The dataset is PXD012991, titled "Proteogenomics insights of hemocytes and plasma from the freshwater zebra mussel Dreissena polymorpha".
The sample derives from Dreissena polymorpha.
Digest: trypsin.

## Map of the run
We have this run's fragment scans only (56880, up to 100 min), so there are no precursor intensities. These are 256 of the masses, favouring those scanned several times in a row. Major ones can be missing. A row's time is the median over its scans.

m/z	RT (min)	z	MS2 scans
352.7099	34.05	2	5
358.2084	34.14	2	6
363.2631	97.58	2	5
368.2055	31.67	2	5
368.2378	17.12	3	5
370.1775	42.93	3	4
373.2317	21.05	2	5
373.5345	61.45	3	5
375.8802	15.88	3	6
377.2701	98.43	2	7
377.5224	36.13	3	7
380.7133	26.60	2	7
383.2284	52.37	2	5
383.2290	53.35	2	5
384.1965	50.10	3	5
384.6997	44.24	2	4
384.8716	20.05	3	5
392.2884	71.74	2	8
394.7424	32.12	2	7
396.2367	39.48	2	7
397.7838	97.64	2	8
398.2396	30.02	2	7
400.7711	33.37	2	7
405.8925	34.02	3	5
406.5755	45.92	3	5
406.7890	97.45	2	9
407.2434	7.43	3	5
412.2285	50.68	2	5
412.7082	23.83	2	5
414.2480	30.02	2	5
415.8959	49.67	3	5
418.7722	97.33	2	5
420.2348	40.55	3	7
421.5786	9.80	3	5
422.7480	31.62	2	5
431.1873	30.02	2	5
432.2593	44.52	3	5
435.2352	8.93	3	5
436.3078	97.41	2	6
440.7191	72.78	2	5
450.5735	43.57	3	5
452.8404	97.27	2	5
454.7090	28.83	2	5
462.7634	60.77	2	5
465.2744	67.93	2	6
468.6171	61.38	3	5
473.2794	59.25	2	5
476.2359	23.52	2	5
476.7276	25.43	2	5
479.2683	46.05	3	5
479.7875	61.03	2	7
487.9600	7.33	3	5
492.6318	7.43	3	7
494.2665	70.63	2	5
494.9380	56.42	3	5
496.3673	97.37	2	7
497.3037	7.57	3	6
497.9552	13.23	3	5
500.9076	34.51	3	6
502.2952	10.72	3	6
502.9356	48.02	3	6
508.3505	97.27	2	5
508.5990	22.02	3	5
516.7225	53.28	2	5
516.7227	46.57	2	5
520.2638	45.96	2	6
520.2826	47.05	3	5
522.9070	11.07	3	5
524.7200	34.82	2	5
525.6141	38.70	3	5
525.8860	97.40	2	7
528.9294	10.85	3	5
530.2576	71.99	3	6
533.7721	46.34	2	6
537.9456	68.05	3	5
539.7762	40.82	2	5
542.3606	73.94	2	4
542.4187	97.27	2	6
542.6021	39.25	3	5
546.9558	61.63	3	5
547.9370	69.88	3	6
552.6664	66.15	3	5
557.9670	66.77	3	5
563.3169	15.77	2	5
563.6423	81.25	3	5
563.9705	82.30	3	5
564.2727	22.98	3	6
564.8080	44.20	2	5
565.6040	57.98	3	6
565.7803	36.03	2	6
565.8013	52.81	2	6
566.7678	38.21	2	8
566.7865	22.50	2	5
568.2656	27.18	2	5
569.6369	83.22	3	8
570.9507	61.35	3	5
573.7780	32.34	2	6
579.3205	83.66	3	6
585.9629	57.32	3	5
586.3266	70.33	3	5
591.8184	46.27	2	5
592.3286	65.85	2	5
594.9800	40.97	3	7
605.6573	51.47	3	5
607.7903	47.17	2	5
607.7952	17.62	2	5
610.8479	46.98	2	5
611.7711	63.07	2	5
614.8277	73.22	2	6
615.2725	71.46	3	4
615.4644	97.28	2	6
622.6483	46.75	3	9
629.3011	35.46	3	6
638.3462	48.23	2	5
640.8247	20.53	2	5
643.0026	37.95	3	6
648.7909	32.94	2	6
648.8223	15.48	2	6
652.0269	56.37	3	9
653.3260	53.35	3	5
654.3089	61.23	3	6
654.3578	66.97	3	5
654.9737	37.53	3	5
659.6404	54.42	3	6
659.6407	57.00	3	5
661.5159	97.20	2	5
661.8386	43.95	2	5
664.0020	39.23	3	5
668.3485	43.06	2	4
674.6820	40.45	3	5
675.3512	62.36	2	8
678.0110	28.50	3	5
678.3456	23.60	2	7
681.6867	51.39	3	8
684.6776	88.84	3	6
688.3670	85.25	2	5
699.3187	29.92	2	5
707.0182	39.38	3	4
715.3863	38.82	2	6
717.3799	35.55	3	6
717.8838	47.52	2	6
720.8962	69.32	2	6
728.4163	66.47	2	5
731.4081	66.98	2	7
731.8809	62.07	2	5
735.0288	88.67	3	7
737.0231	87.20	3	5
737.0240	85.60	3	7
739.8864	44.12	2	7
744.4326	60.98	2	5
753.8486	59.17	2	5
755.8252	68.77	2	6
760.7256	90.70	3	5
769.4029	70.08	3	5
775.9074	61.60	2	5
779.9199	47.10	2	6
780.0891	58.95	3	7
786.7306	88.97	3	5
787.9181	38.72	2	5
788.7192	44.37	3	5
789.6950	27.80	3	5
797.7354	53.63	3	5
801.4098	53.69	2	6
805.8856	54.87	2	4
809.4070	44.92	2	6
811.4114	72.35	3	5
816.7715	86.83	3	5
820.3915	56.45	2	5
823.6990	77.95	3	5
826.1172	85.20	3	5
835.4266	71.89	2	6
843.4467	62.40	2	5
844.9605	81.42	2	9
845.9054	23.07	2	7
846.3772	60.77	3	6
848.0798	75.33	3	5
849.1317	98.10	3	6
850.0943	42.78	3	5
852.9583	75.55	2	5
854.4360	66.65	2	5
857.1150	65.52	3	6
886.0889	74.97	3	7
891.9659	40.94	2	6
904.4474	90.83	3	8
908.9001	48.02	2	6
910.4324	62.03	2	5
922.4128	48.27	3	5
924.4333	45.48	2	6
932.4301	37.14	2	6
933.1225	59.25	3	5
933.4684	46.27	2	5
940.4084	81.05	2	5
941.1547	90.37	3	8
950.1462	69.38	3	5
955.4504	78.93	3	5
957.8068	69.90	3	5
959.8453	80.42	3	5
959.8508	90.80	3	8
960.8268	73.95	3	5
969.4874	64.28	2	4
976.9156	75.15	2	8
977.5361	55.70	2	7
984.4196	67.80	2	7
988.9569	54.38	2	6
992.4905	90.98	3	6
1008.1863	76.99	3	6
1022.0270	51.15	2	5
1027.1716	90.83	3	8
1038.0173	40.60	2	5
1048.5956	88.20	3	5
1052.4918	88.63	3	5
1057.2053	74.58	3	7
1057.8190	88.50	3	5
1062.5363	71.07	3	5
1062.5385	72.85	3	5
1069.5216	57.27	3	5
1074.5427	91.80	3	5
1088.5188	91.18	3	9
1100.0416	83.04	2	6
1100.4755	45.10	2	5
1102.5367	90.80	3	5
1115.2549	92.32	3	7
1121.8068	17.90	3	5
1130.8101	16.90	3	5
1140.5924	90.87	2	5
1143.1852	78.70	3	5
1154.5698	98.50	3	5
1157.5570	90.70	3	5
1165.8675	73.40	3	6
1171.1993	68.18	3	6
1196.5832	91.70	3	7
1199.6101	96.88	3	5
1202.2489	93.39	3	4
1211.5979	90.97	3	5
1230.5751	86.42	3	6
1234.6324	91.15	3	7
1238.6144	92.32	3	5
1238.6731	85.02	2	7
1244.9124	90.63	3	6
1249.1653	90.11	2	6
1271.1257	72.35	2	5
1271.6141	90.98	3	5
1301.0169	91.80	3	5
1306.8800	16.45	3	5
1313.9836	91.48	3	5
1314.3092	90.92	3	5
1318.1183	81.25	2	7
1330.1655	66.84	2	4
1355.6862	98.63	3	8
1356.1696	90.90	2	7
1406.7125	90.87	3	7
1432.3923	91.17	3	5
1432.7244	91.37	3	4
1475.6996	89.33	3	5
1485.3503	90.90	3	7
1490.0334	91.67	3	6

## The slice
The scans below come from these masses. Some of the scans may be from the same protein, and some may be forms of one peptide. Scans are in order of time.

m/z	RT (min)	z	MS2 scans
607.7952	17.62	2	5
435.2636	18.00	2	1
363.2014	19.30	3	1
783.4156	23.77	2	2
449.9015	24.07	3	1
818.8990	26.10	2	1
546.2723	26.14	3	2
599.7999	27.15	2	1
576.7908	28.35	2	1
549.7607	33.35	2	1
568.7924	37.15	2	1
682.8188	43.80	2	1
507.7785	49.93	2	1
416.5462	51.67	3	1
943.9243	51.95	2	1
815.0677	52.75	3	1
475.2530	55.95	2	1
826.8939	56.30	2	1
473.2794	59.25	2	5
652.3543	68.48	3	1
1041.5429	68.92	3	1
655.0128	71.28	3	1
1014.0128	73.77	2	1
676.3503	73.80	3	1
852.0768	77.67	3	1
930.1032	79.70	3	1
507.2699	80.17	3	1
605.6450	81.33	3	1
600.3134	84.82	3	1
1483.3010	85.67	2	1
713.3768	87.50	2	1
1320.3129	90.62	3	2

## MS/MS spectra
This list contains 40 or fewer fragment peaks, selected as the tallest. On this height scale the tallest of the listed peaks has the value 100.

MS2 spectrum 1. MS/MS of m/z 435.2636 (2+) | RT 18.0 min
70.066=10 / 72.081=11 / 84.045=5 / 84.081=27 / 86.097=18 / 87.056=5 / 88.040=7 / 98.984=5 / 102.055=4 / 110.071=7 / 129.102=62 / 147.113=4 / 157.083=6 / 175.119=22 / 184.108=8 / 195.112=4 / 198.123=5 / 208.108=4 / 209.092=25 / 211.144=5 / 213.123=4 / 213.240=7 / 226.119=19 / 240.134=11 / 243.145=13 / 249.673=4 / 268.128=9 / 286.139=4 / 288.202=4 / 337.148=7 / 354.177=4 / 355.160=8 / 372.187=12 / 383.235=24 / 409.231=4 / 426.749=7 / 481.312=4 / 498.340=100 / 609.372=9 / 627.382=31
Peak annotations: y1+ at 175.119; y2+ at 288.202; y4+ at 498.340; y4++ at 249.673; y5+ at 627.382; b2+ at 243.145; b3+ at 372.187; y4-NH3+ at 481.312; y5-H2O+ at 609.372; b2-NH3+ at 226.119; b3-H2O+ at 354.177; b3-NH3+ at 355.160; a1+ at 87.056; p-NH3++ at 426.749; internal-PL at 211.144; immonium P at 70.066; immonium E-H2O at 84.045; immonium K-NH3 at 84.081; immonium L/I at 86.097; immonium E at 102.055
Top hit: NKEPLIR
Certainty: 0.85
Next best: something else (0.15)

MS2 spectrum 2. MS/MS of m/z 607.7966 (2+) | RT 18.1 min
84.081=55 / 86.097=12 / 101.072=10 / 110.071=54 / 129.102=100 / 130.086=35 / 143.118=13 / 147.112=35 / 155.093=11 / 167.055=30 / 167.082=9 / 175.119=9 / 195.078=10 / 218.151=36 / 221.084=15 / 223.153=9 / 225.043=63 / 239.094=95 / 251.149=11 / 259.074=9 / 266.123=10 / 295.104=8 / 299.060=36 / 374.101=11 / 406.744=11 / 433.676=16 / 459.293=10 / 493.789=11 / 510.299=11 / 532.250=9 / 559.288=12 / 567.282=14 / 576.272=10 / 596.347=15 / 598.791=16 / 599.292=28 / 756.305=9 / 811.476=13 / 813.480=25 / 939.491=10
Peak annotations: y1+ at 147.112; y2+ at 218.151; y4+ at 459.293; y5+ at 596.347; y8+ at 939.491; b6+ at 756.305; y1-H2O+ at 129.102; y1-NH3+ at 130.086; b2-NH3+ at 259.074; b3-NH3+ at 374.101; b7-H2O++ at 433.676; a1+ at 101.072; p-H2O++ at 598.791; p-NH3++ at 599.292; immonium K-NH3 at 84.081; immonium L/I at 86.097; immonium H at 110.071
Top hit: QM(+15.99)DVEHQIAK
Certainty: 0.99
Next best: none close

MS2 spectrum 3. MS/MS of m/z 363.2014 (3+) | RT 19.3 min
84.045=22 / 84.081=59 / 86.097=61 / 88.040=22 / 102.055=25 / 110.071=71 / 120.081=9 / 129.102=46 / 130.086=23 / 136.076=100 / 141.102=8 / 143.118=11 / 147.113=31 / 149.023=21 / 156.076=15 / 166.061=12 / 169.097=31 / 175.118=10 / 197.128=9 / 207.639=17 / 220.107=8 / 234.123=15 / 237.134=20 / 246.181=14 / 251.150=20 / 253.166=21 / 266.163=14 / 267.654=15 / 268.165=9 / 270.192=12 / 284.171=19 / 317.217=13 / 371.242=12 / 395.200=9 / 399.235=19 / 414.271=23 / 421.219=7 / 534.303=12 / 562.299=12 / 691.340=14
Peak annotations: y1+ at 147.113; y2+ at 284.171; b2+ at 270.192; b3+ at 399.235; b4+ at 562.299; b5+ at 691.340; y1-H2O+ at 129.102; y1-NH3+ at 130.086; y2-H2O+ at 266.163; b2-NH3+ at 253.166; a3+ at 371.242; a4+ at 534.303; internal-LH at 251.150; immonium E-H2O at 84.045; immonium K-NH3 at 84.081; immonium L/I at 86.097; immonium E at 102.055; immonium H at 110.071; immonium Y at 136.076
Top hit: LREYELHK
Certainty: 0.99
Next best: none close

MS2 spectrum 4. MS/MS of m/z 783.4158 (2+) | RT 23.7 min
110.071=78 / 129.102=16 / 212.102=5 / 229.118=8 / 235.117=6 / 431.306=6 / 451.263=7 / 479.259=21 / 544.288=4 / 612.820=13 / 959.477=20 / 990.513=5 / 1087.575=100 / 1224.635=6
Peak annotations: y3+ at 431.306; y8+ at 990.513; y9+ at 1087.575; y9++ at 544.288; y10+ at 1224.635; y10++ at 612.820; b2+ at 229.118; b4+ at 479.259; y1-H2O+ at 129.102; a4+ at 451.263; internal-HP at 235.117; immonium H at 110.071
Top hit: DLLHPTAEEEKRK
Certainty: 0.90
Next best: none close

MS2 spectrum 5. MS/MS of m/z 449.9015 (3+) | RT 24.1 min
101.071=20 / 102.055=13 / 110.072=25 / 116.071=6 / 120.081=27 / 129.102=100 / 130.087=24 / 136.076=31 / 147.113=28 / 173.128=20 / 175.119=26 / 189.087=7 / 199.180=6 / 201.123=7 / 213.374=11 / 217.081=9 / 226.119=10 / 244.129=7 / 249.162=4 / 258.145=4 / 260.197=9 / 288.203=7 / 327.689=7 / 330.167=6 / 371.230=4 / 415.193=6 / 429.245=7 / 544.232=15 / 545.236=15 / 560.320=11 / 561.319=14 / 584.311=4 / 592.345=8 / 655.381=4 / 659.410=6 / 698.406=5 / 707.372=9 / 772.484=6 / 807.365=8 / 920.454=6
Peak annotations: y1+ at 147.113; y2+ at 260.197; y5+ at 592.345; y6+ at 707.372; b4+ at 429.245; y1-H2O+ at 129.102; y1-NH3+ at 130.087; y3-NH3+ at 371.230; immonium Q at 101.071; immonium F at 120.081
Top hit: GKKDPDDGFQIK
Certainty: 0.90
Next best: none close

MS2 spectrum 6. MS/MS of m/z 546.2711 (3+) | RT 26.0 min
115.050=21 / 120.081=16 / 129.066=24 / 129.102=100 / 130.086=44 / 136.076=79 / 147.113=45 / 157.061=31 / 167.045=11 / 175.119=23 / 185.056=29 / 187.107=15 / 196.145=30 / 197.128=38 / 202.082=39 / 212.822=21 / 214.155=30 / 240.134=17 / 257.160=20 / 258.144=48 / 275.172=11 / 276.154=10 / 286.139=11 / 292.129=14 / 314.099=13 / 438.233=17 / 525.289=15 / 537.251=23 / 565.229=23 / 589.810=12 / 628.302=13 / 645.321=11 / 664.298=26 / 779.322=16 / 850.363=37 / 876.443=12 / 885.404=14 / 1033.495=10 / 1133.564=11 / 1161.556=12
Peak annotations: y1+ at 147.113; y2+ at 275.172; y3+ at 438.233; y8++ at 525.289; y9++ at 589.810; b2+ at 202.082; y1-H2O+ at 129.102; y1-NH3+ at 130.086; y2-H2O+ at 257.160; y2-NH3+ at 258.144; y10-NH3++ at 645.321; b2-NH3+ at 185.056; b3-NH3+ at 314.099; immonium Y at 136.076
Top hit: SNEQENRVEIYQK
Certainty: 0.99
Next best: none close

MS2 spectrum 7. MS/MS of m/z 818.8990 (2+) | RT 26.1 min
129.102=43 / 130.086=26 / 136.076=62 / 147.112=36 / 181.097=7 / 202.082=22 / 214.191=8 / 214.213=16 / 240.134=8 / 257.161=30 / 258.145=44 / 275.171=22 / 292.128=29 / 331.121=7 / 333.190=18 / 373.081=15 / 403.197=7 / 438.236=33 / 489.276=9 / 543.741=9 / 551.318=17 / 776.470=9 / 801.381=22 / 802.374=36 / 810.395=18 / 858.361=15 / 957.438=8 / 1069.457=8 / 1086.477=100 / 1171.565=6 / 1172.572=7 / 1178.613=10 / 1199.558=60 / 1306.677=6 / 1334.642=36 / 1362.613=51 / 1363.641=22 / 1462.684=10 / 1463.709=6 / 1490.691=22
The same neutral mass as scan 6, at another charge and at about the same time. Recurring here: scan 6's b2+, y1+, y2+ and y3+.
Peak annotations: y1+ at 147.112; y2+ at 275.171; y3+ at 438.236; y4+ at 551.318; y9+ at 1178.613; y10+ at 1306.677; b2+ at 202.082; b3+ at 331.121; b7+ at 858.361; b8+ at 957.438; b9+ at 1086.477; b9++ at 543.741; b10+ at 1199.558; b11+ at 1362.613; b12+ at 1490.691; y1-H2O+ at 129.102; y1-NH3+ at 130.086; y2-H2O+ at 257.161; y2-NH3+ at 258.145; b9-NH3+ at 1069.457; a10+ at 1171.565; a12+ at 1462.684; p-NH3++ at 810.395; internal-YQ at 292.128; immonium Y at 136.076; a10+ isotope at 1172.572
Top hit: SNEQENRVEIYQK
Certainty: 0.99
Next best: none close

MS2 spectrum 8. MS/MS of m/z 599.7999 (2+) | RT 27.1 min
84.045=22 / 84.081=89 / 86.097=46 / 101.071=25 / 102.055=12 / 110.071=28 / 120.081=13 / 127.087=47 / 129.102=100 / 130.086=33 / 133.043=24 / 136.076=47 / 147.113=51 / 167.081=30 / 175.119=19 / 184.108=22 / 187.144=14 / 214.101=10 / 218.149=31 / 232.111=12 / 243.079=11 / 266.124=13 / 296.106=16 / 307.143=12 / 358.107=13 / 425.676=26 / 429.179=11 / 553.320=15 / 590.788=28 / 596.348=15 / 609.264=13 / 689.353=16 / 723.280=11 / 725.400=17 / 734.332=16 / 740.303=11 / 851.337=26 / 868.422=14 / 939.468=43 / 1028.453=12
Against scan 2, the neutral mass is about 15.99 Da lighter. Shared peaks include scan 2's y1+, y2+ and y5+. Shifted by that mass: that scan's b6+ to 740.303.
Peak annotations: y1+ at 147.113; y2+ at 218.149; y5+ at 596.348; y6+ at 725.400; b6+ at 740.303; y1-H2O+ at 129.102; y1-NH3+ at 130.086; b2-NH3+ at 243.079; b3-NH3+ at 358.107; b6-NH3+ at 723.280; b7-NH3+ at 851.337; b7-H2O++ at 425.676; a1+ at 101.071; a2+ at 232.111; p-H2O++ at 590.788; immonium E-H2O at 84.045; immonium K-NH3 at 84.081; immonium L/I at 86.097; immonium E at 102.055; immonium H at 110.071
Top hit: QMDVEHQIAK
Certainty: 0.99
Next best: none close

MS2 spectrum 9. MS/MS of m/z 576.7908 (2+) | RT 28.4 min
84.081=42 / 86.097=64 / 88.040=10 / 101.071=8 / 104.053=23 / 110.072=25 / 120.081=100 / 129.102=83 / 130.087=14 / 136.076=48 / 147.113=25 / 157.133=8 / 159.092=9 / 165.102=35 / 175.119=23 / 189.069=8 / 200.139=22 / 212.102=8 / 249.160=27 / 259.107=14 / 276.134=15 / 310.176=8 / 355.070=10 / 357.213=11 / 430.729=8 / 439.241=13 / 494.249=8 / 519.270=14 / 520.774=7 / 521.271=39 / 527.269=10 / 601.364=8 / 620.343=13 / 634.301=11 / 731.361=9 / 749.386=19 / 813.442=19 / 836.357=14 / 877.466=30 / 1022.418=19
Peak annotations: y1+ at 147.113; y5+ at 601.364; b2+ at 276.134; y1-H2O+ at 129.102; y1-NH3+ at 130.087; y3-NH3+ at 357.213; y7-CH4SO+ at 813.442; y8-H2O++ at 494.249; b2-NH3+ at 259.107; immonium K-NH3 at 84.081; immonium Q at 101.071; immonium M at 104.053; immonium F at 120.081
Top hit: FQEM(+15.99)VQQVK
Certainty: 0.90
Next best: none close

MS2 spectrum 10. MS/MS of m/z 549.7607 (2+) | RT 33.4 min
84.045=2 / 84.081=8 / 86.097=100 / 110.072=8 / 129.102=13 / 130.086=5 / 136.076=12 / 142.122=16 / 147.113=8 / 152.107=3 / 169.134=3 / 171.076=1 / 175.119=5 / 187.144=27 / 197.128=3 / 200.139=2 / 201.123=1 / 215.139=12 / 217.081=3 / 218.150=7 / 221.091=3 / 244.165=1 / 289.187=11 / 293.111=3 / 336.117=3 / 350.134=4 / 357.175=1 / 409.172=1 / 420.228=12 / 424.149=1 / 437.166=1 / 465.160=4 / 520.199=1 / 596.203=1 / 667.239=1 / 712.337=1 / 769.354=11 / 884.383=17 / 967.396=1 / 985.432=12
Peak annotations: y1+ at 147.113; y2+ at 218.150; y3+ at 289.187; y4+ at 420.228; y6+ at 712.337; y7+ at 769.354; y8+ at 884.383; y9+ at 985.432; b2+ at 215.139; y1-H2O+ at 129.102; y1-NH3+ at 130.086; y2-H2O+ at 200.139; y2-NH3+ at 201.123; b2-H2O+ at 197.128; a2+ at 187.144; internal-TD at 217.081; internal-GY at 221.091; internal-YE at 293.111; internal-DGY at 336.117; internal-GYE at 350.134; internal-TDGY at 437.166; internal-DGYE at 465.160; immonium E-H2O at 84.045; immonium K-NH3 at 84.081; immonium L/I at 86.097; immonium Y at 136.076
Top hit: ITDGYEMAAK
Certainty: 0.99
Next best: none close

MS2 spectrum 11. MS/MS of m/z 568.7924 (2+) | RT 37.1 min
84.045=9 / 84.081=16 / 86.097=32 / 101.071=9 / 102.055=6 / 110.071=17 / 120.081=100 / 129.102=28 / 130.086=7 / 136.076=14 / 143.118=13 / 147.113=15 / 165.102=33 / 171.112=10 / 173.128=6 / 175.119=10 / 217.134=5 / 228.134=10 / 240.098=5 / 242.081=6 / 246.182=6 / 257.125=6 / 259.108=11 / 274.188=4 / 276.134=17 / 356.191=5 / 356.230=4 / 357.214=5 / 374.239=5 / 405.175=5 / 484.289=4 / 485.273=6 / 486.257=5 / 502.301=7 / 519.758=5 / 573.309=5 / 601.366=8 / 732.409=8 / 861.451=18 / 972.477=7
Relative to scan 9, this peptide measures about 16.00 Da lighter. Shared peaks include scan 9's b2+, y1+ and y5+.
Peak annotations: y1+ at 147.113; y2+ at 246.182; y3+ at 374.239; y4+ at 502.301; y5+ at 601.366; y6+ at 732.409; y7+ at 861.451; b2+ at 276.134; b3+ at 405.175; y1-H2O+ at 129.102; y1-NH3+ at 130.086; y3-H2O+ at 356.230; y3-NH3+ at 357.214; y4-H2O+ at 484.289; y4-NH3+ at 485.273; y8-H2O++ at 486.257; b2-NH3+ at 259.108; internal-VQ at 228.134; internal-QQ at 257.125; internal-VQQ at 356.191; immonium E-H2O at 84.045; immonium K-NH3 at 84.081; immonium Q at 101.071; immonium E at 102.055; immonium F at 120.081
Top hit: FQEMVQQVK
Certainty: 0.99
Next best: none close

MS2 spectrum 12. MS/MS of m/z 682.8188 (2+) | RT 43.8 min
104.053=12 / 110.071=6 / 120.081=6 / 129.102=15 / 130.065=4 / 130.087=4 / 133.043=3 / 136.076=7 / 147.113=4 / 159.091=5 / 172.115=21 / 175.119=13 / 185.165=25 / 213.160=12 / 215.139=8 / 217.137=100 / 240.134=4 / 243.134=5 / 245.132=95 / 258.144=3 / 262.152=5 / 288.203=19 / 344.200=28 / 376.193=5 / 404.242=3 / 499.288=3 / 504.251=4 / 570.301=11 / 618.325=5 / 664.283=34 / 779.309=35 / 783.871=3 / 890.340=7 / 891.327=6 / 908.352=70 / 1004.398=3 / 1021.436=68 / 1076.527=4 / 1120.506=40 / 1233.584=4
Peak annotations: y1+ at 175.119; y2+ at 262.152; y3+ at 376.193; y4+ at 504.251; y5+ at 664.283; y6+ at 779.309; y7+ at 908.352; y8+ at 1021.436; y9+ at 1120.506; y10+ at 1233.584; b2+ at 245.132; b3+ at 344.200; y7-H2O+ at 890.340; y7-NH3+ at 891.327; a2+ at 217.137; internal-LV-CO at 185.165; internal-LV at 213.160; internal-IE-CO at 215.139; internal-IE at 243.134; immonium M at 104.053; immonium C(cam) at 133.043
Top hit: MLVIEDC(+57.02)QNSR
Certainty: 0.99
Next best: none close

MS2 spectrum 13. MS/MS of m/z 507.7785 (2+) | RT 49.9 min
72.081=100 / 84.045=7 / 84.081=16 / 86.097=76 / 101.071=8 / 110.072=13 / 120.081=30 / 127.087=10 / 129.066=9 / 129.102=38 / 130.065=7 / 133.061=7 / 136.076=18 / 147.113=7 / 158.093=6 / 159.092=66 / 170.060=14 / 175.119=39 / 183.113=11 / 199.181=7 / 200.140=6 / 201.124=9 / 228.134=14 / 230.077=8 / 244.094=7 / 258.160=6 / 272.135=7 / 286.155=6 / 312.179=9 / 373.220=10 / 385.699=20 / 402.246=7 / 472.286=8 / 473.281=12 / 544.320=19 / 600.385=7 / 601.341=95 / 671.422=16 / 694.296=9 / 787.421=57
Peak annotations: y1+ at 175.119; y3+ at 402.246; y4+ at 473.281; y5+ at 544.320; y6+ at 601.341; y7+ at 787.421; b2+ at 129.066; b3+ at 228.134; y1-NH3+ at 158.093; y2-NH3+ at 272.135; y7-NH3++ at 385.699; a2+ at 101.071; a3+ at 200.140; internal-VW-CO at 258.160; internal-VW at 286.155; immonium V at 72.081; immonium L/I at 86.097; immonium W at 159.092
Top hit: GAVWGAALNR
Certainty: 0.99
Next best: none close

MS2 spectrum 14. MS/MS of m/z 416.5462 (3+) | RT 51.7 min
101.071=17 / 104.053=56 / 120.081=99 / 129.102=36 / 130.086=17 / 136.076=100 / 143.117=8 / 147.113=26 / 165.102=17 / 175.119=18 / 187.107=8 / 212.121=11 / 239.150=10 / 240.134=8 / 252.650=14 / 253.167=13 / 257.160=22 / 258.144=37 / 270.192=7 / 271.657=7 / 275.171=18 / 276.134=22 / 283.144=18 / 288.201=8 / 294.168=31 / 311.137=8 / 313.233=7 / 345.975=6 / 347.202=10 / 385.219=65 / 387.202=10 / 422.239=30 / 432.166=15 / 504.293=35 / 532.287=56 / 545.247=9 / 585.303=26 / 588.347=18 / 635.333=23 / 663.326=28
Peak annotations: y1+ at 147.113; y2+ at 275.171; y3+ at 422.239; y4+ at 585.303; b2+ at 270.192; b3+ at 385.219; b4+ at 532.287; b5+ at 663.326; y1-H2O+ at 129.102; y1-NH3+ at 130.086; y2-H2O+ at 257.160; y2-NH3+ at 258.144; b2-NH3+ at 253.167; a4+ at 504.293; a5+ at 635.333; internal-FQ at 276.134; internal-YF-CO at 283.144; internal-YF at 311.137; immonium Q at 101.071; immonium M at 104.053; immonium F at 120.081; immonium Y at 136.076
Top hit: LRDFMYFQK
Certainty: 0.99
Next best: none close

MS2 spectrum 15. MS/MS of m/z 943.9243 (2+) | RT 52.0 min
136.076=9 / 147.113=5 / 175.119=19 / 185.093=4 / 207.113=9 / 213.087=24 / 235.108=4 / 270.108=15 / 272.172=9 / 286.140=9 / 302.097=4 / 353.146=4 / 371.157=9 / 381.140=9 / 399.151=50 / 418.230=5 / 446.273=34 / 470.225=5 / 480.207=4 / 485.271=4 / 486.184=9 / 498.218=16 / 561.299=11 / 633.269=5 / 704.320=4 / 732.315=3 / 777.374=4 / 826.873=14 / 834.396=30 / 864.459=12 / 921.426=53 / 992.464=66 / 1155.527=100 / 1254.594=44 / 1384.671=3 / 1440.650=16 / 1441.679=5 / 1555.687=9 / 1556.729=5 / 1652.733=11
Peak annotations: y1+ at 175.119; y4+ at 446.273; y5+ at 561.299; y7+ at 777.374; y8+ at 834.396; y9+ at 921.426; y10+ at 992.464; y11+ at 1155.527; y12+ at 1254.594; y14+ at 1440.650; y15+ at 1555.687; y16+ at 1652.733; y16++ at 826.873; b2+ at 235.108; b7+ at 732.315; a2+ at 207.113; a7+ at 704.320; internal-SP at 185.093; internal-PD at 213.087; internal-PDG at 270.108; internal-GEV at 286.140; internal-DGE at 302.097; internal-PDGE at 399.151; internal-PDGEV at 498.218; immonium Y at 136.076
Top hit: FSPDGEVYASGSEDGTLR
Certainty: 0.99
Next best: none close

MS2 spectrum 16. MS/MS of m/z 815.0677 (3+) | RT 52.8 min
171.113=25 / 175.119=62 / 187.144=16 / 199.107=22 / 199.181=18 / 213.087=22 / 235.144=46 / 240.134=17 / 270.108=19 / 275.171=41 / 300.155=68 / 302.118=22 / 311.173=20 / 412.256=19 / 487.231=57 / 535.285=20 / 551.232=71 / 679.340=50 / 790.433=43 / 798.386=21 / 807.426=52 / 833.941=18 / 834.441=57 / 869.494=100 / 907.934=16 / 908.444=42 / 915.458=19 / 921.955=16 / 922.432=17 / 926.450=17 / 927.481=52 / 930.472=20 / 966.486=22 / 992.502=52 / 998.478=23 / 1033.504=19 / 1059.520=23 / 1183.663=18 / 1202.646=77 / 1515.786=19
Peak annotations: y7+ at 790.433; y9+ at 992.502; y11+ at 1202.646; y14+ at 1515.786; y17++ at 907.934; b2+ at 171.113; b3+ at 300.155; y17++ isotope at 908.444
Top hit: IGELGGTPDSPDTPISDSGTLERK via the M+1 peak
Certainty: 0.90
Next best: none close

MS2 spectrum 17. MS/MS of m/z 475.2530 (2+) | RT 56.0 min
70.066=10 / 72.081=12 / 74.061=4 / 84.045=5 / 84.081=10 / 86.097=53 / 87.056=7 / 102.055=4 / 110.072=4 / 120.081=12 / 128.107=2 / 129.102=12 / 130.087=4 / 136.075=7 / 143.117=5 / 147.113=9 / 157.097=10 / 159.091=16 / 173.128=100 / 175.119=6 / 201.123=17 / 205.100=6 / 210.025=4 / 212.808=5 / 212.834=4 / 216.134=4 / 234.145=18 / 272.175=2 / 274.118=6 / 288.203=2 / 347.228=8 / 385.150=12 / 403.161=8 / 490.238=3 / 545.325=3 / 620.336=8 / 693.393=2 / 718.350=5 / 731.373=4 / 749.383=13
Peak annotations: y1+ at 147.113; y2+ at 234.145; y3+ at 347.228; y5+ at 620.336; y6+ at 749.383; b2+ at 201.123; y1-H2O+ at 129.102; y1-NH3+ at 130.087; y2-H2O+ at 216.134; y6-H2O+ at 731.373; a2+ at 173.128; internal-SW at 274.118; internal-ESW-H2O at 385.150; internal-ESW at 403.161; immonium E-H2O at 84.045; immonium K-NH3 at 84.081; immonium L/I at 86.097; immonium E at 102.055; immonium W at 159.091
Top hit: SLESWISK
Certainty: 0.98
Next best: none close

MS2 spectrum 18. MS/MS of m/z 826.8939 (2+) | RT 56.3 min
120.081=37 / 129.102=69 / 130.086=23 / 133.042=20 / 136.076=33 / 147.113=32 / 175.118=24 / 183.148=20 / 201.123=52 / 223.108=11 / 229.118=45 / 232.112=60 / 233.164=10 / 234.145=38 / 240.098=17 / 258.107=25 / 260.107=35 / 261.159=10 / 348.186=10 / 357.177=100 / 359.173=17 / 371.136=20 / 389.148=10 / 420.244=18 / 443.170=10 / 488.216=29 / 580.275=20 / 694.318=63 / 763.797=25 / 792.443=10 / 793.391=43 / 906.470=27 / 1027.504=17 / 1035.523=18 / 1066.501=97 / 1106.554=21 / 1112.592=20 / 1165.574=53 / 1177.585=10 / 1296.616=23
Peak annotations: y1+ at 147.113; y2+ at 234.145; y4+ at 420.244; y5+ at 580.275; y6+ at 694.318; y7+ at 793.391; y8+ at 906.470; y9+ at 1066.501; y10+ at 1165.574; y11+ at 1296.616; b2+ at 229.118; b3+ at 357.177; b4+ at 488.216; y1-H2O+ at 129.102; y1-NH3+ at 130.086; a2+ at 201.123; internal-QM-CO at 232.112; internal-EQ-H2O at 240.098; internal-EQ at 258.107; internal-QM at 260.107; internal-QMV at 359.173; internal-EQM-H2O at 371.136; internal-EQM at 389.148; immonium C(cam) at 133.042
Top hit: VEQMVC(+57.02)LVNC(+57.02)SVSK
Certainty: 0.99
Next best: none close

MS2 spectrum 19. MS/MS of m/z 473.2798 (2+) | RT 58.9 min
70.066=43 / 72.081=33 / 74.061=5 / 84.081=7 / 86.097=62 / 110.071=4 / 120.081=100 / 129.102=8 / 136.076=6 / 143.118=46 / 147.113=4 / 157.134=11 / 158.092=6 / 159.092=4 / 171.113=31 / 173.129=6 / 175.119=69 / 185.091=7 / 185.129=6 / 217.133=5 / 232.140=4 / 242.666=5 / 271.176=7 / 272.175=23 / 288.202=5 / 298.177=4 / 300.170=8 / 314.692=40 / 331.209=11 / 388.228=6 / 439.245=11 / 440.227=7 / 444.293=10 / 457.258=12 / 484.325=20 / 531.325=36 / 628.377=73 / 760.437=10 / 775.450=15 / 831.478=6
Peak annotations: y1+ at 175.119; y2+ at 272.175; y4+ at 484.325; y4++ at 242.666; y5++ at 271.176; y6+ at 628.377; y6++ at 314.692; y7+ at 775.450; y7++ at 388.228; b2+ at 171.113; y1-NH3+ at 158.092; b3-H2O+ at 300.170; a2+ at 143.118; immonium P at 70.066; immonium V at 72.081; immonium L/I at 86.097; immonium F at 120.081
Top hit: GLFSGVLPR
Certainty: 0.85
Next best: something else (0.15)

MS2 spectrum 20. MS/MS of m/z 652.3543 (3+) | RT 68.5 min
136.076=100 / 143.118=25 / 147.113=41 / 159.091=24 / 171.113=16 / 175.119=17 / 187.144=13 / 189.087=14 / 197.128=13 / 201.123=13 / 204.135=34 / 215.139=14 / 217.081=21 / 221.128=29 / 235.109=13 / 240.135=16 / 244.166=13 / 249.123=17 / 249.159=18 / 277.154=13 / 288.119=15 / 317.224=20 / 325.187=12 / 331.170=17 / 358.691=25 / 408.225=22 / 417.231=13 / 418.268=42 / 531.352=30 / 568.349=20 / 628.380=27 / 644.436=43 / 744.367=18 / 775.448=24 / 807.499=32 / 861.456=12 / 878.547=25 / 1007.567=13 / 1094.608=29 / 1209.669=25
Peak annotations: y1+ at 147.113; y2+ at 204.135; y3+ at 317.224; y4+ at 418.268; y5+ at 531.352; y6+ at 644.436; y7+ at 807.499; y8+ at 878.547; y9+ at 1007.567; y10+ at 1094.608; b7+ at 861.456; y4-NH3++ at 201.123; b2-H2O+ at 240.135; b6-H2O+ at 744.367; internal-LG-CO at 143.118; internal-LG at 171.113; internal-LT-CO at 187.144; internal-SE-CO at 189.087; internal-LT-H2O at 197.128; internal-LT at 215.139; internal-SE at 217.081; internal-AY at 235.109; internal-YL-CO at 249.159; internal-YL at 277.154; internal-SEA at 288.119; immonium Y at 136.076
Top hit: EKKNDFVSEAYLLTLGK
Certainty: 0.99
Next best: none close

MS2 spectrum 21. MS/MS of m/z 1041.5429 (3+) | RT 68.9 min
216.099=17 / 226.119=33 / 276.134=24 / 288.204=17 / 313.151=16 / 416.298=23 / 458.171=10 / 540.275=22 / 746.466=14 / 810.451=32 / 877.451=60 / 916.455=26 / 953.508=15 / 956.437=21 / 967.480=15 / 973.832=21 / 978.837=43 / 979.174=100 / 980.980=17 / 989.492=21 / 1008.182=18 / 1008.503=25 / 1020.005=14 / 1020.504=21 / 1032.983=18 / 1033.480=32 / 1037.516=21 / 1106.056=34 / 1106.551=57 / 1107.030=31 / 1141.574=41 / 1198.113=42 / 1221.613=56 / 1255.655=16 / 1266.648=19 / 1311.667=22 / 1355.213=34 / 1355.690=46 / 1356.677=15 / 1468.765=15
Peak annotations: y8+ at 953.508; y10+ at 1221.613; y15++ at 916.455; y16++ at 980.980; y17++ at 1037.516; y18++ at 1106.056; y19++ at 1141.574; y20++ at 1198.113; y22++ at 1311.667; y23++ at 1355.213; y25+++ at 978.837; internal-SPQ at 313.151; internal-PQSNI at 540.275; y25+++ isotope at 979.174; y18++ isotope at 1106.551
Top hit: VSPQSNILAHLEPIREDHMSYISQLSR via the M+2 peak
Certainty: 0.85
Next best: something else (0.15)

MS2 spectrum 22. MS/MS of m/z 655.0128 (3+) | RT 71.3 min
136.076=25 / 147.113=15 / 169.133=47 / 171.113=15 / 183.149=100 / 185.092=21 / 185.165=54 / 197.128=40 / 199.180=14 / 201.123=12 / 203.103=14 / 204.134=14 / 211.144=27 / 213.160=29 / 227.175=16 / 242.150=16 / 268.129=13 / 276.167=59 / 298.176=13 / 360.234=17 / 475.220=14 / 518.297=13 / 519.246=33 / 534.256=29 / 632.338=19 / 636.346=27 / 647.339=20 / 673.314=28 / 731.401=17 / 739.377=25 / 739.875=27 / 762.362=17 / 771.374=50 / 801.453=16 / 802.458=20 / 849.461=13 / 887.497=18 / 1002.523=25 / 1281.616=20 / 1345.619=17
Peak annotations: y1+ at 147.113; y2+ at 204.134; y5+ at 534.256; y6+ at 647.339; y7+ at 762.362; b4+ at 518.297; b7+ at 801.453; b7+ isotope at 802.458
Top hit: KLEFPSVPTSLDLSQDGK via the M+2 peak
Certainty: 0.90
Next best: none close

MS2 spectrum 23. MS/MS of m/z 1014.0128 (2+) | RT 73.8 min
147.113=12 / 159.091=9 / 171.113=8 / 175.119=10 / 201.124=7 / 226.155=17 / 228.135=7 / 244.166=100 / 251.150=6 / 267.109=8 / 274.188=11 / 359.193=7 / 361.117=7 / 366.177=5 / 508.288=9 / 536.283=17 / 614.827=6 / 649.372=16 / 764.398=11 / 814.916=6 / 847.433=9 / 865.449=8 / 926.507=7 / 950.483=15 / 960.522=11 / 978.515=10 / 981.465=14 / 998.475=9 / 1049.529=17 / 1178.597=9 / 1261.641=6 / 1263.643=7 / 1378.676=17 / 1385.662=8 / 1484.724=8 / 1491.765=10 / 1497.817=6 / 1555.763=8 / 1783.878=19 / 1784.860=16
Peak annotations: y1+ at 147.113; y2+ at 244.166; y3+ at 359.193; y9+ at 1049.529; y11+ at 1263.643; y12+ at 1378.676; y13+ at 1491.765; y14++ at 814.916; b2+ at 171.113; b5+ at 536.283; b6+ at 649.372; b7+ at 764.398; b8+ at 865.449; b9+ at 978.515; b11+ at 1178.597; b14+ at 1555.763; b16+ at 1783.878; y2-H2O+ at 226.155; b8-H2O+ at 847.433; b9-H2O+ at 960.522; b12-H2O+ at 1261.641; a5+ at 508.288; internal-HL at 251.150; internal-EH at 267.109; internal-VEH at 366.177
Top hit: VAVEHLDTIAETFEIDPK
Certainty: 0.90
Next best: none close

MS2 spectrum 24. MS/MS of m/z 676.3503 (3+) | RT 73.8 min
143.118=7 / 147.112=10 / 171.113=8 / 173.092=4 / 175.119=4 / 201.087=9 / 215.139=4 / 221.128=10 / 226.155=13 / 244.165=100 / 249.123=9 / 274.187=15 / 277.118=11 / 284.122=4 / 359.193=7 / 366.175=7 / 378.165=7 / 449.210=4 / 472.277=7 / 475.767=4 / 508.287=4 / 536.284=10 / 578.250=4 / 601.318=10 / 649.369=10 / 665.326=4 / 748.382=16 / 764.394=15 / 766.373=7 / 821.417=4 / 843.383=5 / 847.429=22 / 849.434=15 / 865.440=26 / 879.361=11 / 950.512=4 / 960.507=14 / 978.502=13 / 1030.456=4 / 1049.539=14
Same neutral mass as scan 23, in a different charge state and at about the same time. The peaks in common include scan 23's b2+, b5+, b6+, b7+, b8+, y1+, y2+ and y3+.
Peak annotations: y1+ at 147.112; y2+ at 244.165; y3+ at 359.193; y4+ at 472.277; y5+ at 601.318; y6+ at 748.382; y7+ at 849.434; b2+ at 171.113; b5+ at 536.284; b6+ at 649.369; b7+ at 764.394; b8+ at 865.440; y2-H2O+ at 226.155; b8-H2O+ at 847.429; b9-H2O+ at 960.507; a2+ at 143.118; a5+ at 508.287; internal-AE-CO at 173.092; internal-AE at 201.087; internal-TI at 215.139; internal-TF-CO at 221.128; internal-TF at 249.123; internal-FE at 277.118; internal-VEH at 366.175; internal-ETF at 378.165
Top hit: VAVEHLDTIAETFEIDPK
Certainty: 0.99
Next best: none close

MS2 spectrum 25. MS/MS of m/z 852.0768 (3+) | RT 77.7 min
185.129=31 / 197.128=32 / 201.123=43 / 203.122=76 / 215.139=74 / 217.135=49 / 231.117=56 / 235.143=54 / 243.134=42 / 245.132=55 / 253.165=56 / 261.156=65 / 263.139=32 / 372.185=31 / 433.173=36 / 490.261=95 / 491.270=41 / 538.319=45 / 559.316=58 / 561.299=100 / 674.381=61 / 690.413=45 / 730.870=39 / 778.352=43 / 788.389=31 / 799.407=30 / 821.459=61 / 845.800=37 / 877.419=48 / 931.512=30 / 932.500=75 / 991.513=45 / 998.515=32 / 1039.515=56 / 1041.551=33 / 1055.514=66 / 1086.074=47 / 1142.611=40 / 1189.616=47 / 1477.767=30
Peak annotations: y2+ at 261.156; y4+ at 490.261; y5+ at 561.299; y6+ at 674.381; y7+ at 821.459; y9+ at 1055.514; b2+ at 231.117; b8+ at 799.407; y3-NH3+ at 372.185; a2+ at 203.122
Top hit: VMADPATLEESQNLSM(+15.99)FLATQNK
Certainty: 0.85
Next best: something else (0.15)

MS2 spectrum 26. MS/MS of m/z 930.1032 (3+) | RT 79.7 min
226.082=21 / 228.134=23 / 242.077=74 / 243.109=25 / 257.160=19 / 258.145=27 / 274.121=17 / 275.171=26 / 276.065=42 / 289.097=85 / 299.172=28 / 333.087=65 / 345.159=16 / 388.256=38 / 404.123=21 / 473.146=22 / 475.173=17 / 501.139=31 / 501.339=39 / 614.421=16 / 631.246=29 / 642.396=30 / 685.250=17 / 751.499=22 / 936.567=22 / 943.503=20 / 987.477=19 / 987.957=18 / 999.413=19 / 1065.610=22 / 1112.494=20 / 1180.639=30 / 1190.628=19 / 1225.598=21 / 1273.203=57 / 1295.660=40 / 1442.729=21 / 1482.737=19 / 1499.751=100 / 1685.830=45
Peak annotations: y2+ at 275.171; y3+ at 388.256; y4+ at 501.339; y5+ at 614.421; y8+ at 936.567; y9+ at 1065.610; y10+ at 1180.639; y11+ at 1295.660; y12+ at 1442.729; y13+ at 1499.751; y14+ at 1685.830; b2+ at 276.065; b3+ at 333.087; b4+ at 404.123; b6+ at 631.246; y2-H2O+ at 257.160; y2-NH3+ at 258.145; y13-NH3+ at 1482.737; b5-NH3+ at 501.139; internal-NL at 228.134; internal-GAN at 243.109; internal-IC(+57.02) at 274.121; internal-C(+57.02)Q at 289.097; internal-ANL at 299.172; internal-AIC(+57.02) at 345.159; internal-C(+57.02)QW at 475.173
Top hit: DC(+57.02)GANLAIC(+57.02)QWGFDDEANHLLLQK
Certainty: 0.99
Next best: none close

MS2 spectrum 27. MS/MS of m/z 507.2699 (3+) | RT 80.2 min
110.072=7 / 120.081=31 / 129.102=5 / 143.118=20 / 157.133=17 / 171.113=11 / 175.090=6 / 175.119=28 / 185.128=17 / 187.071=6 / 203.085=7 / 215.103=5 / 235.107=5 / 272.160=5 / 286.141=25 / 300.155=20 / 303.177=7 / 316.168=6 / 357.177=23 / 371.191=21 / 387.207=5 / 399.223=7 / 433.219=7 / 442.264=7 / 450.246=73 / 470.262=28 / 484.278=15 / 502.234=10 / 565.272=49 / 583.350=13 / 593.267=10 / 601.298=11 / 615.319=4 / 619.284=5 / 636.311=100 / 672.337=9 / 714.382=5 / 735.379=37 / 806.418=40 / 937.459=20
Peak annotations: y1+ at 175.119; y2+ at 303.177; y3+ at 450.246; y4+ at 565.272; y5+ at 636.311; y6+ at 735.379; y7+ at 806.418; y8+ at 937.459; b2+ at 185.128; b4+ at 399.223; b5+ at 470.262; b6+ at 583.350; b7+ at 714.382; y3-NH3+ at 433.219; y5-NH3+ at 619.284; a2+ at 157.133; a5+ at 442.264; internal-AV-CO at 143.118; internal-AV at 171.113; internal-MA-CO at 175.090; internal-DA at 187.071; internal-MA at 203.085; internal-VD at 215.103; internal-AVD at 286.141; internal-DAI at 300.155; internal-AIM at 316.168; internal-AVDA at 357.177; internal-AIMA at 387.207; immonium F at 120.081
Top hit: IAVDAIMAVADFQR
Certainty: 0.99
Next best: none close

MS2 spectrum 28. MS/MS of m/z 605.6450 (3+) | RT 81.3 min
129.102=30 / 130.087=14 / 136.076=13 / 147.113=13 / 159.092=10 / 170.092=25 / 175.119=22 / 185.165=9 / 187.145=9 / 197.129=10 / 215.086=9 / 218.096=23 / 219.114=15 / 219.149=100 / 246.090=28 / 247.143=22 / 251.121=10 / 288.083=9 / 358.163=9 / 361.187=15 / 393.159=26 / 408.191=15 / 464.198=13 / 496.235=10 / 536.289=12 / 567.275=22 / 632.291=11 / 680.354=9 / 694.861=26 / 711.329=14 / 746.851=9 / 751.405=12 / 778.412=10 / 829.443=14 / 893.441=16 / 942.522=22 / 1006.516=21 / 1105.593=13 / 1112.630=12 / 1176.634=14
Peak annotations: y1+ at 147.113; y3+ at 408.191; y4+ at 536.289; y6+ at 778.412; y7+ at 893.441; y8+ at 1006.516; y9+ at 1105.593; y10+ at 1176.634; b2+ at 247.143; b3+ at 361.187; y1-H2O+ at 129.102; y1-NH3+ at 130.087; y7-CH4SO+ at 829.443; y8-CH4SO+ at 942.522; y10-CH4SO+ at 1112.630; a2+ at 219.149; internal-LDE at 358.163; internal-NMF at 393.159; internal-NMFA at 464.198
Top hit: FVNMFAVLDELKNM(+15.99)K
Certainty: 0.99
Next best: none close

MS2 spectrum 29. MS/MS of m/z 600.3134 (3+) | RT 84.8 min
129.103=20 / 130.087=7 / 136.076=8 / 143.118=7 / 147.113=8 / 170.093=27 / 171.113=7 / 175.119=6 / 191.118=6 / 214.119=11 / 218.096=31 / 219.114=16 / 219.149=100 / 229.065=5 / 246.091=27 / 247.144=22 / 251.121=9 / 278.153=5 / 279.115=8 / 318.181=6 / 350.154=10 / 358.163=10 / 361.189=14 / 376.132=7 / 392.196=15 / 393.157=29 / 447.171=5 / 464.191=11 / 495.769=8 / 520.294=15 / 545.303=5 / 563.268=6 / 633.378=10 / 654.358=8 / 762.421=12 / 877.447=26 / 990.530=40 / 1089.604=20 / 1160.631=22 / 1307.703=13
Relative to scan 28, the neutral mass is about 15.99 Da lighter. Shared peaks include that scan's b2+, b3+ and y1+. Moved by the same mass: that scan's y3+ to 392.196, y4+ to 520.294, y6+ to 762.421, y7+ to 877.447, y8+ to 990.530.
Peak annotations: y1+ at 147.113; y2+ at 278.153; y3+ at 392.196; y4+ at 520.294; y5+ at 633.378; y6+ at 762.421; y7+ at 877.447; y8+ at 990.530; y8++ at 495.769; y9+ at 1089.604; y9++ at 545.303; y10+ at 1160.631; y11+ at 1307.703; y11++ at 654.358; b2+ at 247.144; b3+ at 361.189; y1-H2O+ at 129.103; y1-NH3+ at 130.087; a2+ at 219.149; internal-AV-CO at 143.118; internal-AV at 171.113; internal-FA-CO at 191.118; internal-VN at 214.119; internal-NM-CO at 218.096; internal-FA at 219.114; internal-NM at 246.091; internal-MF-CO at 251.121; internal-MF at 279.115; internal-FAV at 318.181; internal-MFA at 350.154; internal-LDE at 358.163; internal-NMF at 393.157
Top hit: FVNMFAVLDELKNMK
Certainty: 0.99
Next best: none close

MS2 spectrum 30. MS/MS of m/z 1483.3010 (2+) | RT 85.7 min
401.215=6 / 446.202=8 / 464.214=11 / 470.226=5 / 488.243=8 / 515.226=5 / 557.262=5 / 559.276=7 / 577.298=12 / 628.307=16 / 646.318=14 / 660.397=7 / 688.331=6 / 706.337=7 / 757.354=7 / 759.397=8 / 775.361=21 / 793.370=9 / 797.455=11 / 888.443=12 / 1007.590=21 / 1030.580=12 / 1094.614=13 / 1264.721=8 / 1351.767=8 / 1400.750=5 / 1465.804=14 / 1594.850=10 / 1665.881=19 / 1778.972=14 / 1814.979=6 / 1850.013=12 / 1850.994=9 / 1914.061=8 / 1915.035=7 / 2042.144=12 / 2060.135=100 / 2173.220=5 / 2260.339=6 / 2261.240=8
Peak annotations: y6+ at 660.397; y7+ at 797.455; y9+ at 1007.590; y10+ at 1094.614; y12+ at 1264.721; y13+ at 1351.767; y14+ at 1465.804; y15+ at 1594.850; y16+ at 1665.881; y17+ at 1778.972; y18+ at 1850.013; y20+ at 2060.135; y20++ at 1030.580; y21+ at 2173.220; b5+ at 464.214; b6+ at 577.298; b7+ at 706.337; b8+ at 793.370; y20-H2O+ at 2042.144; b5-H2O+ at 446.202; b7-H2O+ at 688.331; b8-H2O+ at 775.361; b9-H2O+ at 888.443
Top hit: AFSSALESIPLALAENSGLSPIHTLAEVK
Certainty: 0.99
Next best: none close

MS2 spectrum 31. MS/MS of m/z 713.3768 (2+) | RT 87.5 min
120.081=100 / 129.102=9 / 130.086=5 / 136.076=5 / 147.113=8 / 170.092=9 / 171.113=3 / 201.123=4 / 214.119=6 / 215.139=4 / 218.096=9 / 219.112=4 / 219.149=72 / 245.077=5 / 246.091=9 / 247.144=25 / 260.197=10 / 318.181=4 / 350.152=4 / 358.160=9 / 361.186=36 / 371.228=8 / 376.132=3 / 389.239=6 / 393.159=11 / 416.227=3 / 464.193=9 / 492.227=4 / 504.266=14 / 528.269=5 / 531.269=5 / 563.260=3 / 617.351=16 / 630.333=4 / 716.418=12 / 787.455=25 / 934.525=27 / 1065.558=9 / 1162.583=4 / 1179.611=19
Compared with scan 29, the neutral mass is about 373.18 Da lighter. Recurring here: that scan's b2+, b3+ and y1+. Shifted by that mass: that scan's y5+ to 260.197 (y2+ here), y6+ to 389.239 (y3+ here), y7+ to 504.266 (y4+ here), y8+ to 617.351 (y5+ here), y9+ to 716.418 (y6+ here).
Peak annotations: y1+ at 147.113; y2+ at 260.197; y3+ at 389.239; y4+ at 504.266; y5+ at 617.351; y6+ at 716.418; y7+ at 787.455; y8+ at 934.525; y9+ at 1065.558; y10+ at 1179.611; b2+ at 247.144; b3+ at 361.186; b4+ at 492.227; y1-H2O+ at 129.102; y1-NH3+ at 130.086; y3-H2O+ at 371.228; y10-NH3+ at 1162.583; a2+ at 219.149; internal-AV at 171.113; internal-VN at 214.119; internal-NM-CO at 218.096; internal-FA at 219.112; internal-DE at 245.077; internal-NM at 246.091; internal-FAV at 318.181; internal-MFA at 350.152; internal-LDE at 358.160; internal-NMF at 393.159; internal-NMFA at 464.193; immonium F at 120.081
Top hit: FVNMFAVLDELK
Certainty: 0.99
Next best: none close

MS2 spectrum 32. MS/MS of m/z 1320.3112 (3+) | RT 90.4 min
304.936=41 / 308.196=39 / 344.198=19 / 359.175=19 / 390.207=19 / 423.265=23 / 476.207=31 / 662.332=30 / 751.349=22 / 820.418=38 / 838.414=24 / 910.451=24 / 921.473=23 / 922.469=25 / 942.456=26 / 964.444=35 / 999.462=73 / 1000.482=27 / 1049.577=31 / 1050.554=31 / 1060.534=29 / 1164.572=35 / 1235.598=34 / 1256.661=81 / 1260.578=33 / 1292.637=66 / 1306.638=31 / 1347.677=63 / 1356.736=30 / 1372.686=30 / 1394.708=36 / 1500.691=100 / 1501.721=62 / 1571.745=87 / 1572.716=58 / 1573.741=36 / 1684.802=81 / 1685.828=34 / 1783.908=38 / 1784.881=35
Peak annotations: y5+ at 662.332; y8+ at 999.462; y13+ at 1500.691; y14+ at 1571.745; y15+ at 1684.802; y16+ at 1783.908; y24++ at 1235.598; b3+ at 344.198; y26-H2O++ at 1347.677; internal-MVQ at 359.175
Top hit: LMVQLSQSQDDEIGDGTTGVVVLAGALMEHAEQMLDR via the M+2 peak
Certainty: 0.55
Next best: something else (0.45)

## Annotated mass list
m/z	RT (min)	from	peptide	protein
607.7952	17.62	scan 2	QM(+15.99)DVEHQIAK	T-complex protein 1 subunit epsilon (A0A9D3YRZ6)
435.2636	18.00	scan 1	NKEPLIR	T-complex protein 1 subunit epsilon (A0A9D3YRZ6)
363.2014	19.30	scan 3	LREYELHK	T-complex protein 1 subunit epsilon (A0A9D3YRZ6)
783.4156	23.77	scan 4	DLLHPTAEEEKRK	40S ribosomal protein S27 (A0A9D4M6P5)
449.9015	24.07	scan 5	GKKDPDDGFQIK	CYRIA/CYRIB Rac1 binding domain-containing protein (A0A9D4KLQ9)
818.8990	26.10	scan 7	SNEQENRVEIYQK	CYRIA/CYRIB Rac1 binding domain-containing protein (A0A9D4KLQ9)
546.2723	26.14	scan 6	SNEQENRVEIYQK	CYRIA/CYRIB Rac1 binding domain-containing protein (A0A9D4KLQ9)
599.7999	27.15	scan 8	QMDVEHQIAK	T-complex protein 1 subunit epsilon (A0A9D3YRZ6)
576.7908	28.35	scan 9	FQEM(+15.99)VQQVK	T-complex protein 1 subunit epsilon (A0A9D3YRZ6)
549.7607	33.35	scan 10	ITDGYEMAAK	T-complex protein 1 subunit epsilon (A0A9D3YRZ6)
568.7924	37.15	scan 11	FQEMVQQVK	T-complex protein 1 subunit epsilon (A0A9D3YRZ6)
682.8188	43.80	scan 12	MLVIEDC(+57.02)QNSR	T-complex protein 1 subunit epsilon (A0A9D3YRZ6)
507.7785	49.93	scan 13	GAVWGAALNR	Serine-threonine kinase receptor-associated protein (A0A9D4CLP5)
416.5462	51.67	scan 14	LRDFMYFQK	CYRIA/CYRIB Rac1 binding domain-containing protein (A0A9D4KLQ9)
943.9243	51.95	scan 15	FSPDGEVYASGSEDGTLR	Serine-threonine kinase receptor-associated protein (A0A9D4CLP5)
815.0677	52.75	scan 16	IGELGGTPDSPDTPISDSGTLERK via the M+1 peak	Uncharacterized protein (A0A9D4NHA9)
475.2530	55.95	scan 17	SLESWISK	Uncharacterized protein (A0A9D4NHA9)
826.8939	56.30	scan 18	VEQMVC(+57.02)LVNC(+57.02)SVSK	Uncharacterized protein (A0A9D4NHA9)
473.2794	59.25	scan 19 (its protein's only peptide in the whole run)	GLFSGVLPR	S-adenosylmethionine mitochondrial carrier protein (A0A9D4IRL5) (rests on one peptide)
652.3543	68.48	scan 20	EKKNDFVSEAYLLTLGK	CYRIA/CYRIB Rac1 binding domain-containing protein (A0A9D4KLQ9)
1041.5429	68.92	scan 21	VSPQSNILAHLEPIREDHMSYISQLSR via the M+2 peak	CYRIA/CYRIB Rac1 binding domain-containing protein (A0A9D4KLQ9)
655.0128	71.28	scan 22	KLEFPSVPTSLDLSQDGK via the M+2 peak	Serine-threonine kinase receptor-associated protein (A0A9D4CLP5)
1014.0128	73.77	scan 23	VAVEHLDTIAETFEIDPK	T-complex protein 1 subunit epsilon (A0A9D3YRZ6)
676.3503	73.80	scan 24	VAVEHLDTIAETFEIDPK	T-complex protein 1 subunit epsilon (A0A9D3YRZ6)
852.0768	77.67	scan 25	VMADPATLEESQNLSM(+15.99)FLATQNK	CYRIA/CYRIB Rac1 binding domain-containing protein (A0A9D4KLQ9)
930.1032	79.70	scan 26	DC(+57.02)GANLAIC(+57.02)QWGFDDEANHLLLQK	T-complex protein 1 subunit epsilon (A0A9D3YRZ6)
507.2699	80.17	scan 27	IAVDAIMAVADFQR	T-complex protein 1 subunit epsilon (A0A9D3YRZ6)
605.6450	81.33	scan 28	FVNMFAVLDELKNM(+15.99)K	CYRIA/CYRIB Rac1 binding domain-containing protein (A0A9D4KLQ9)
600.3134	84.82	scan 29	FVNMFAVLDELKNMK	CYRIA/CYRIB Rac1 binding domain-containing protein (A0A9D4KLQ9)
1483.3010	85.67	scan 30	AFSSALESIPLALAENSGLSPIHTLAEVK	T-complex protein 1 subunit epsilon (A0A9D3YRZ6)
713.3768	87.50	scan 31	FVNMFAVLDELK	CYRIA/CYRIB Rac1 binding domain-containing protein (A0A9D4KLQ9)
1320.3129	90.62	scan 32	LMVQLSQSQDDEIGDGTTGVVVLAGALMEHAEQMLDR via the M+2 peak (uncertain)	T-complex protein 1 subunit epsilon (A0A9D3YRZ6), if the peptide is right

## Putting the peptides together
- Scans 1, 2, 3, 8, 9, 10, 11, 12, 23, 24, 26, 27 and 30: 10 peptides of T-complex protein 1 subunit epsilon (DPMN_078867, A0A9D3YRZ6). These scans cover residues 80-89, 133-167, 188-201, 277-317, 371-381 and 450-478 of its 541 residues. Scan 32 may belong here too.
- Scans 5, 6, 7, 14, 20, 21, 25, 28, 29 and 31: 8 peptides of CYRIA/CYRIB Rac1 binding domain-containing protein (DPMN_115329, A0A9D4KLQ9). These scans cover residues 358-370, 382-390, 407-438, 457-479, 598-624 and 793-804 of its 920 residues.
- Scans 13, 15 and 22: 3 peptides of Serine-threonine kinase receptor-associated protein (DPMN_052672, A0A9D4CLP5). These scans cover residues 61-70, 181-198 and 275-292 of its 327 residues.
- Scans 16, 17 and 18: 3 peptides of Uncharacterized protein (DPMN_018825, A0A9D4NHA9). These scans cover residues 49-62, 104-127 and 133-140 of its 351 residues.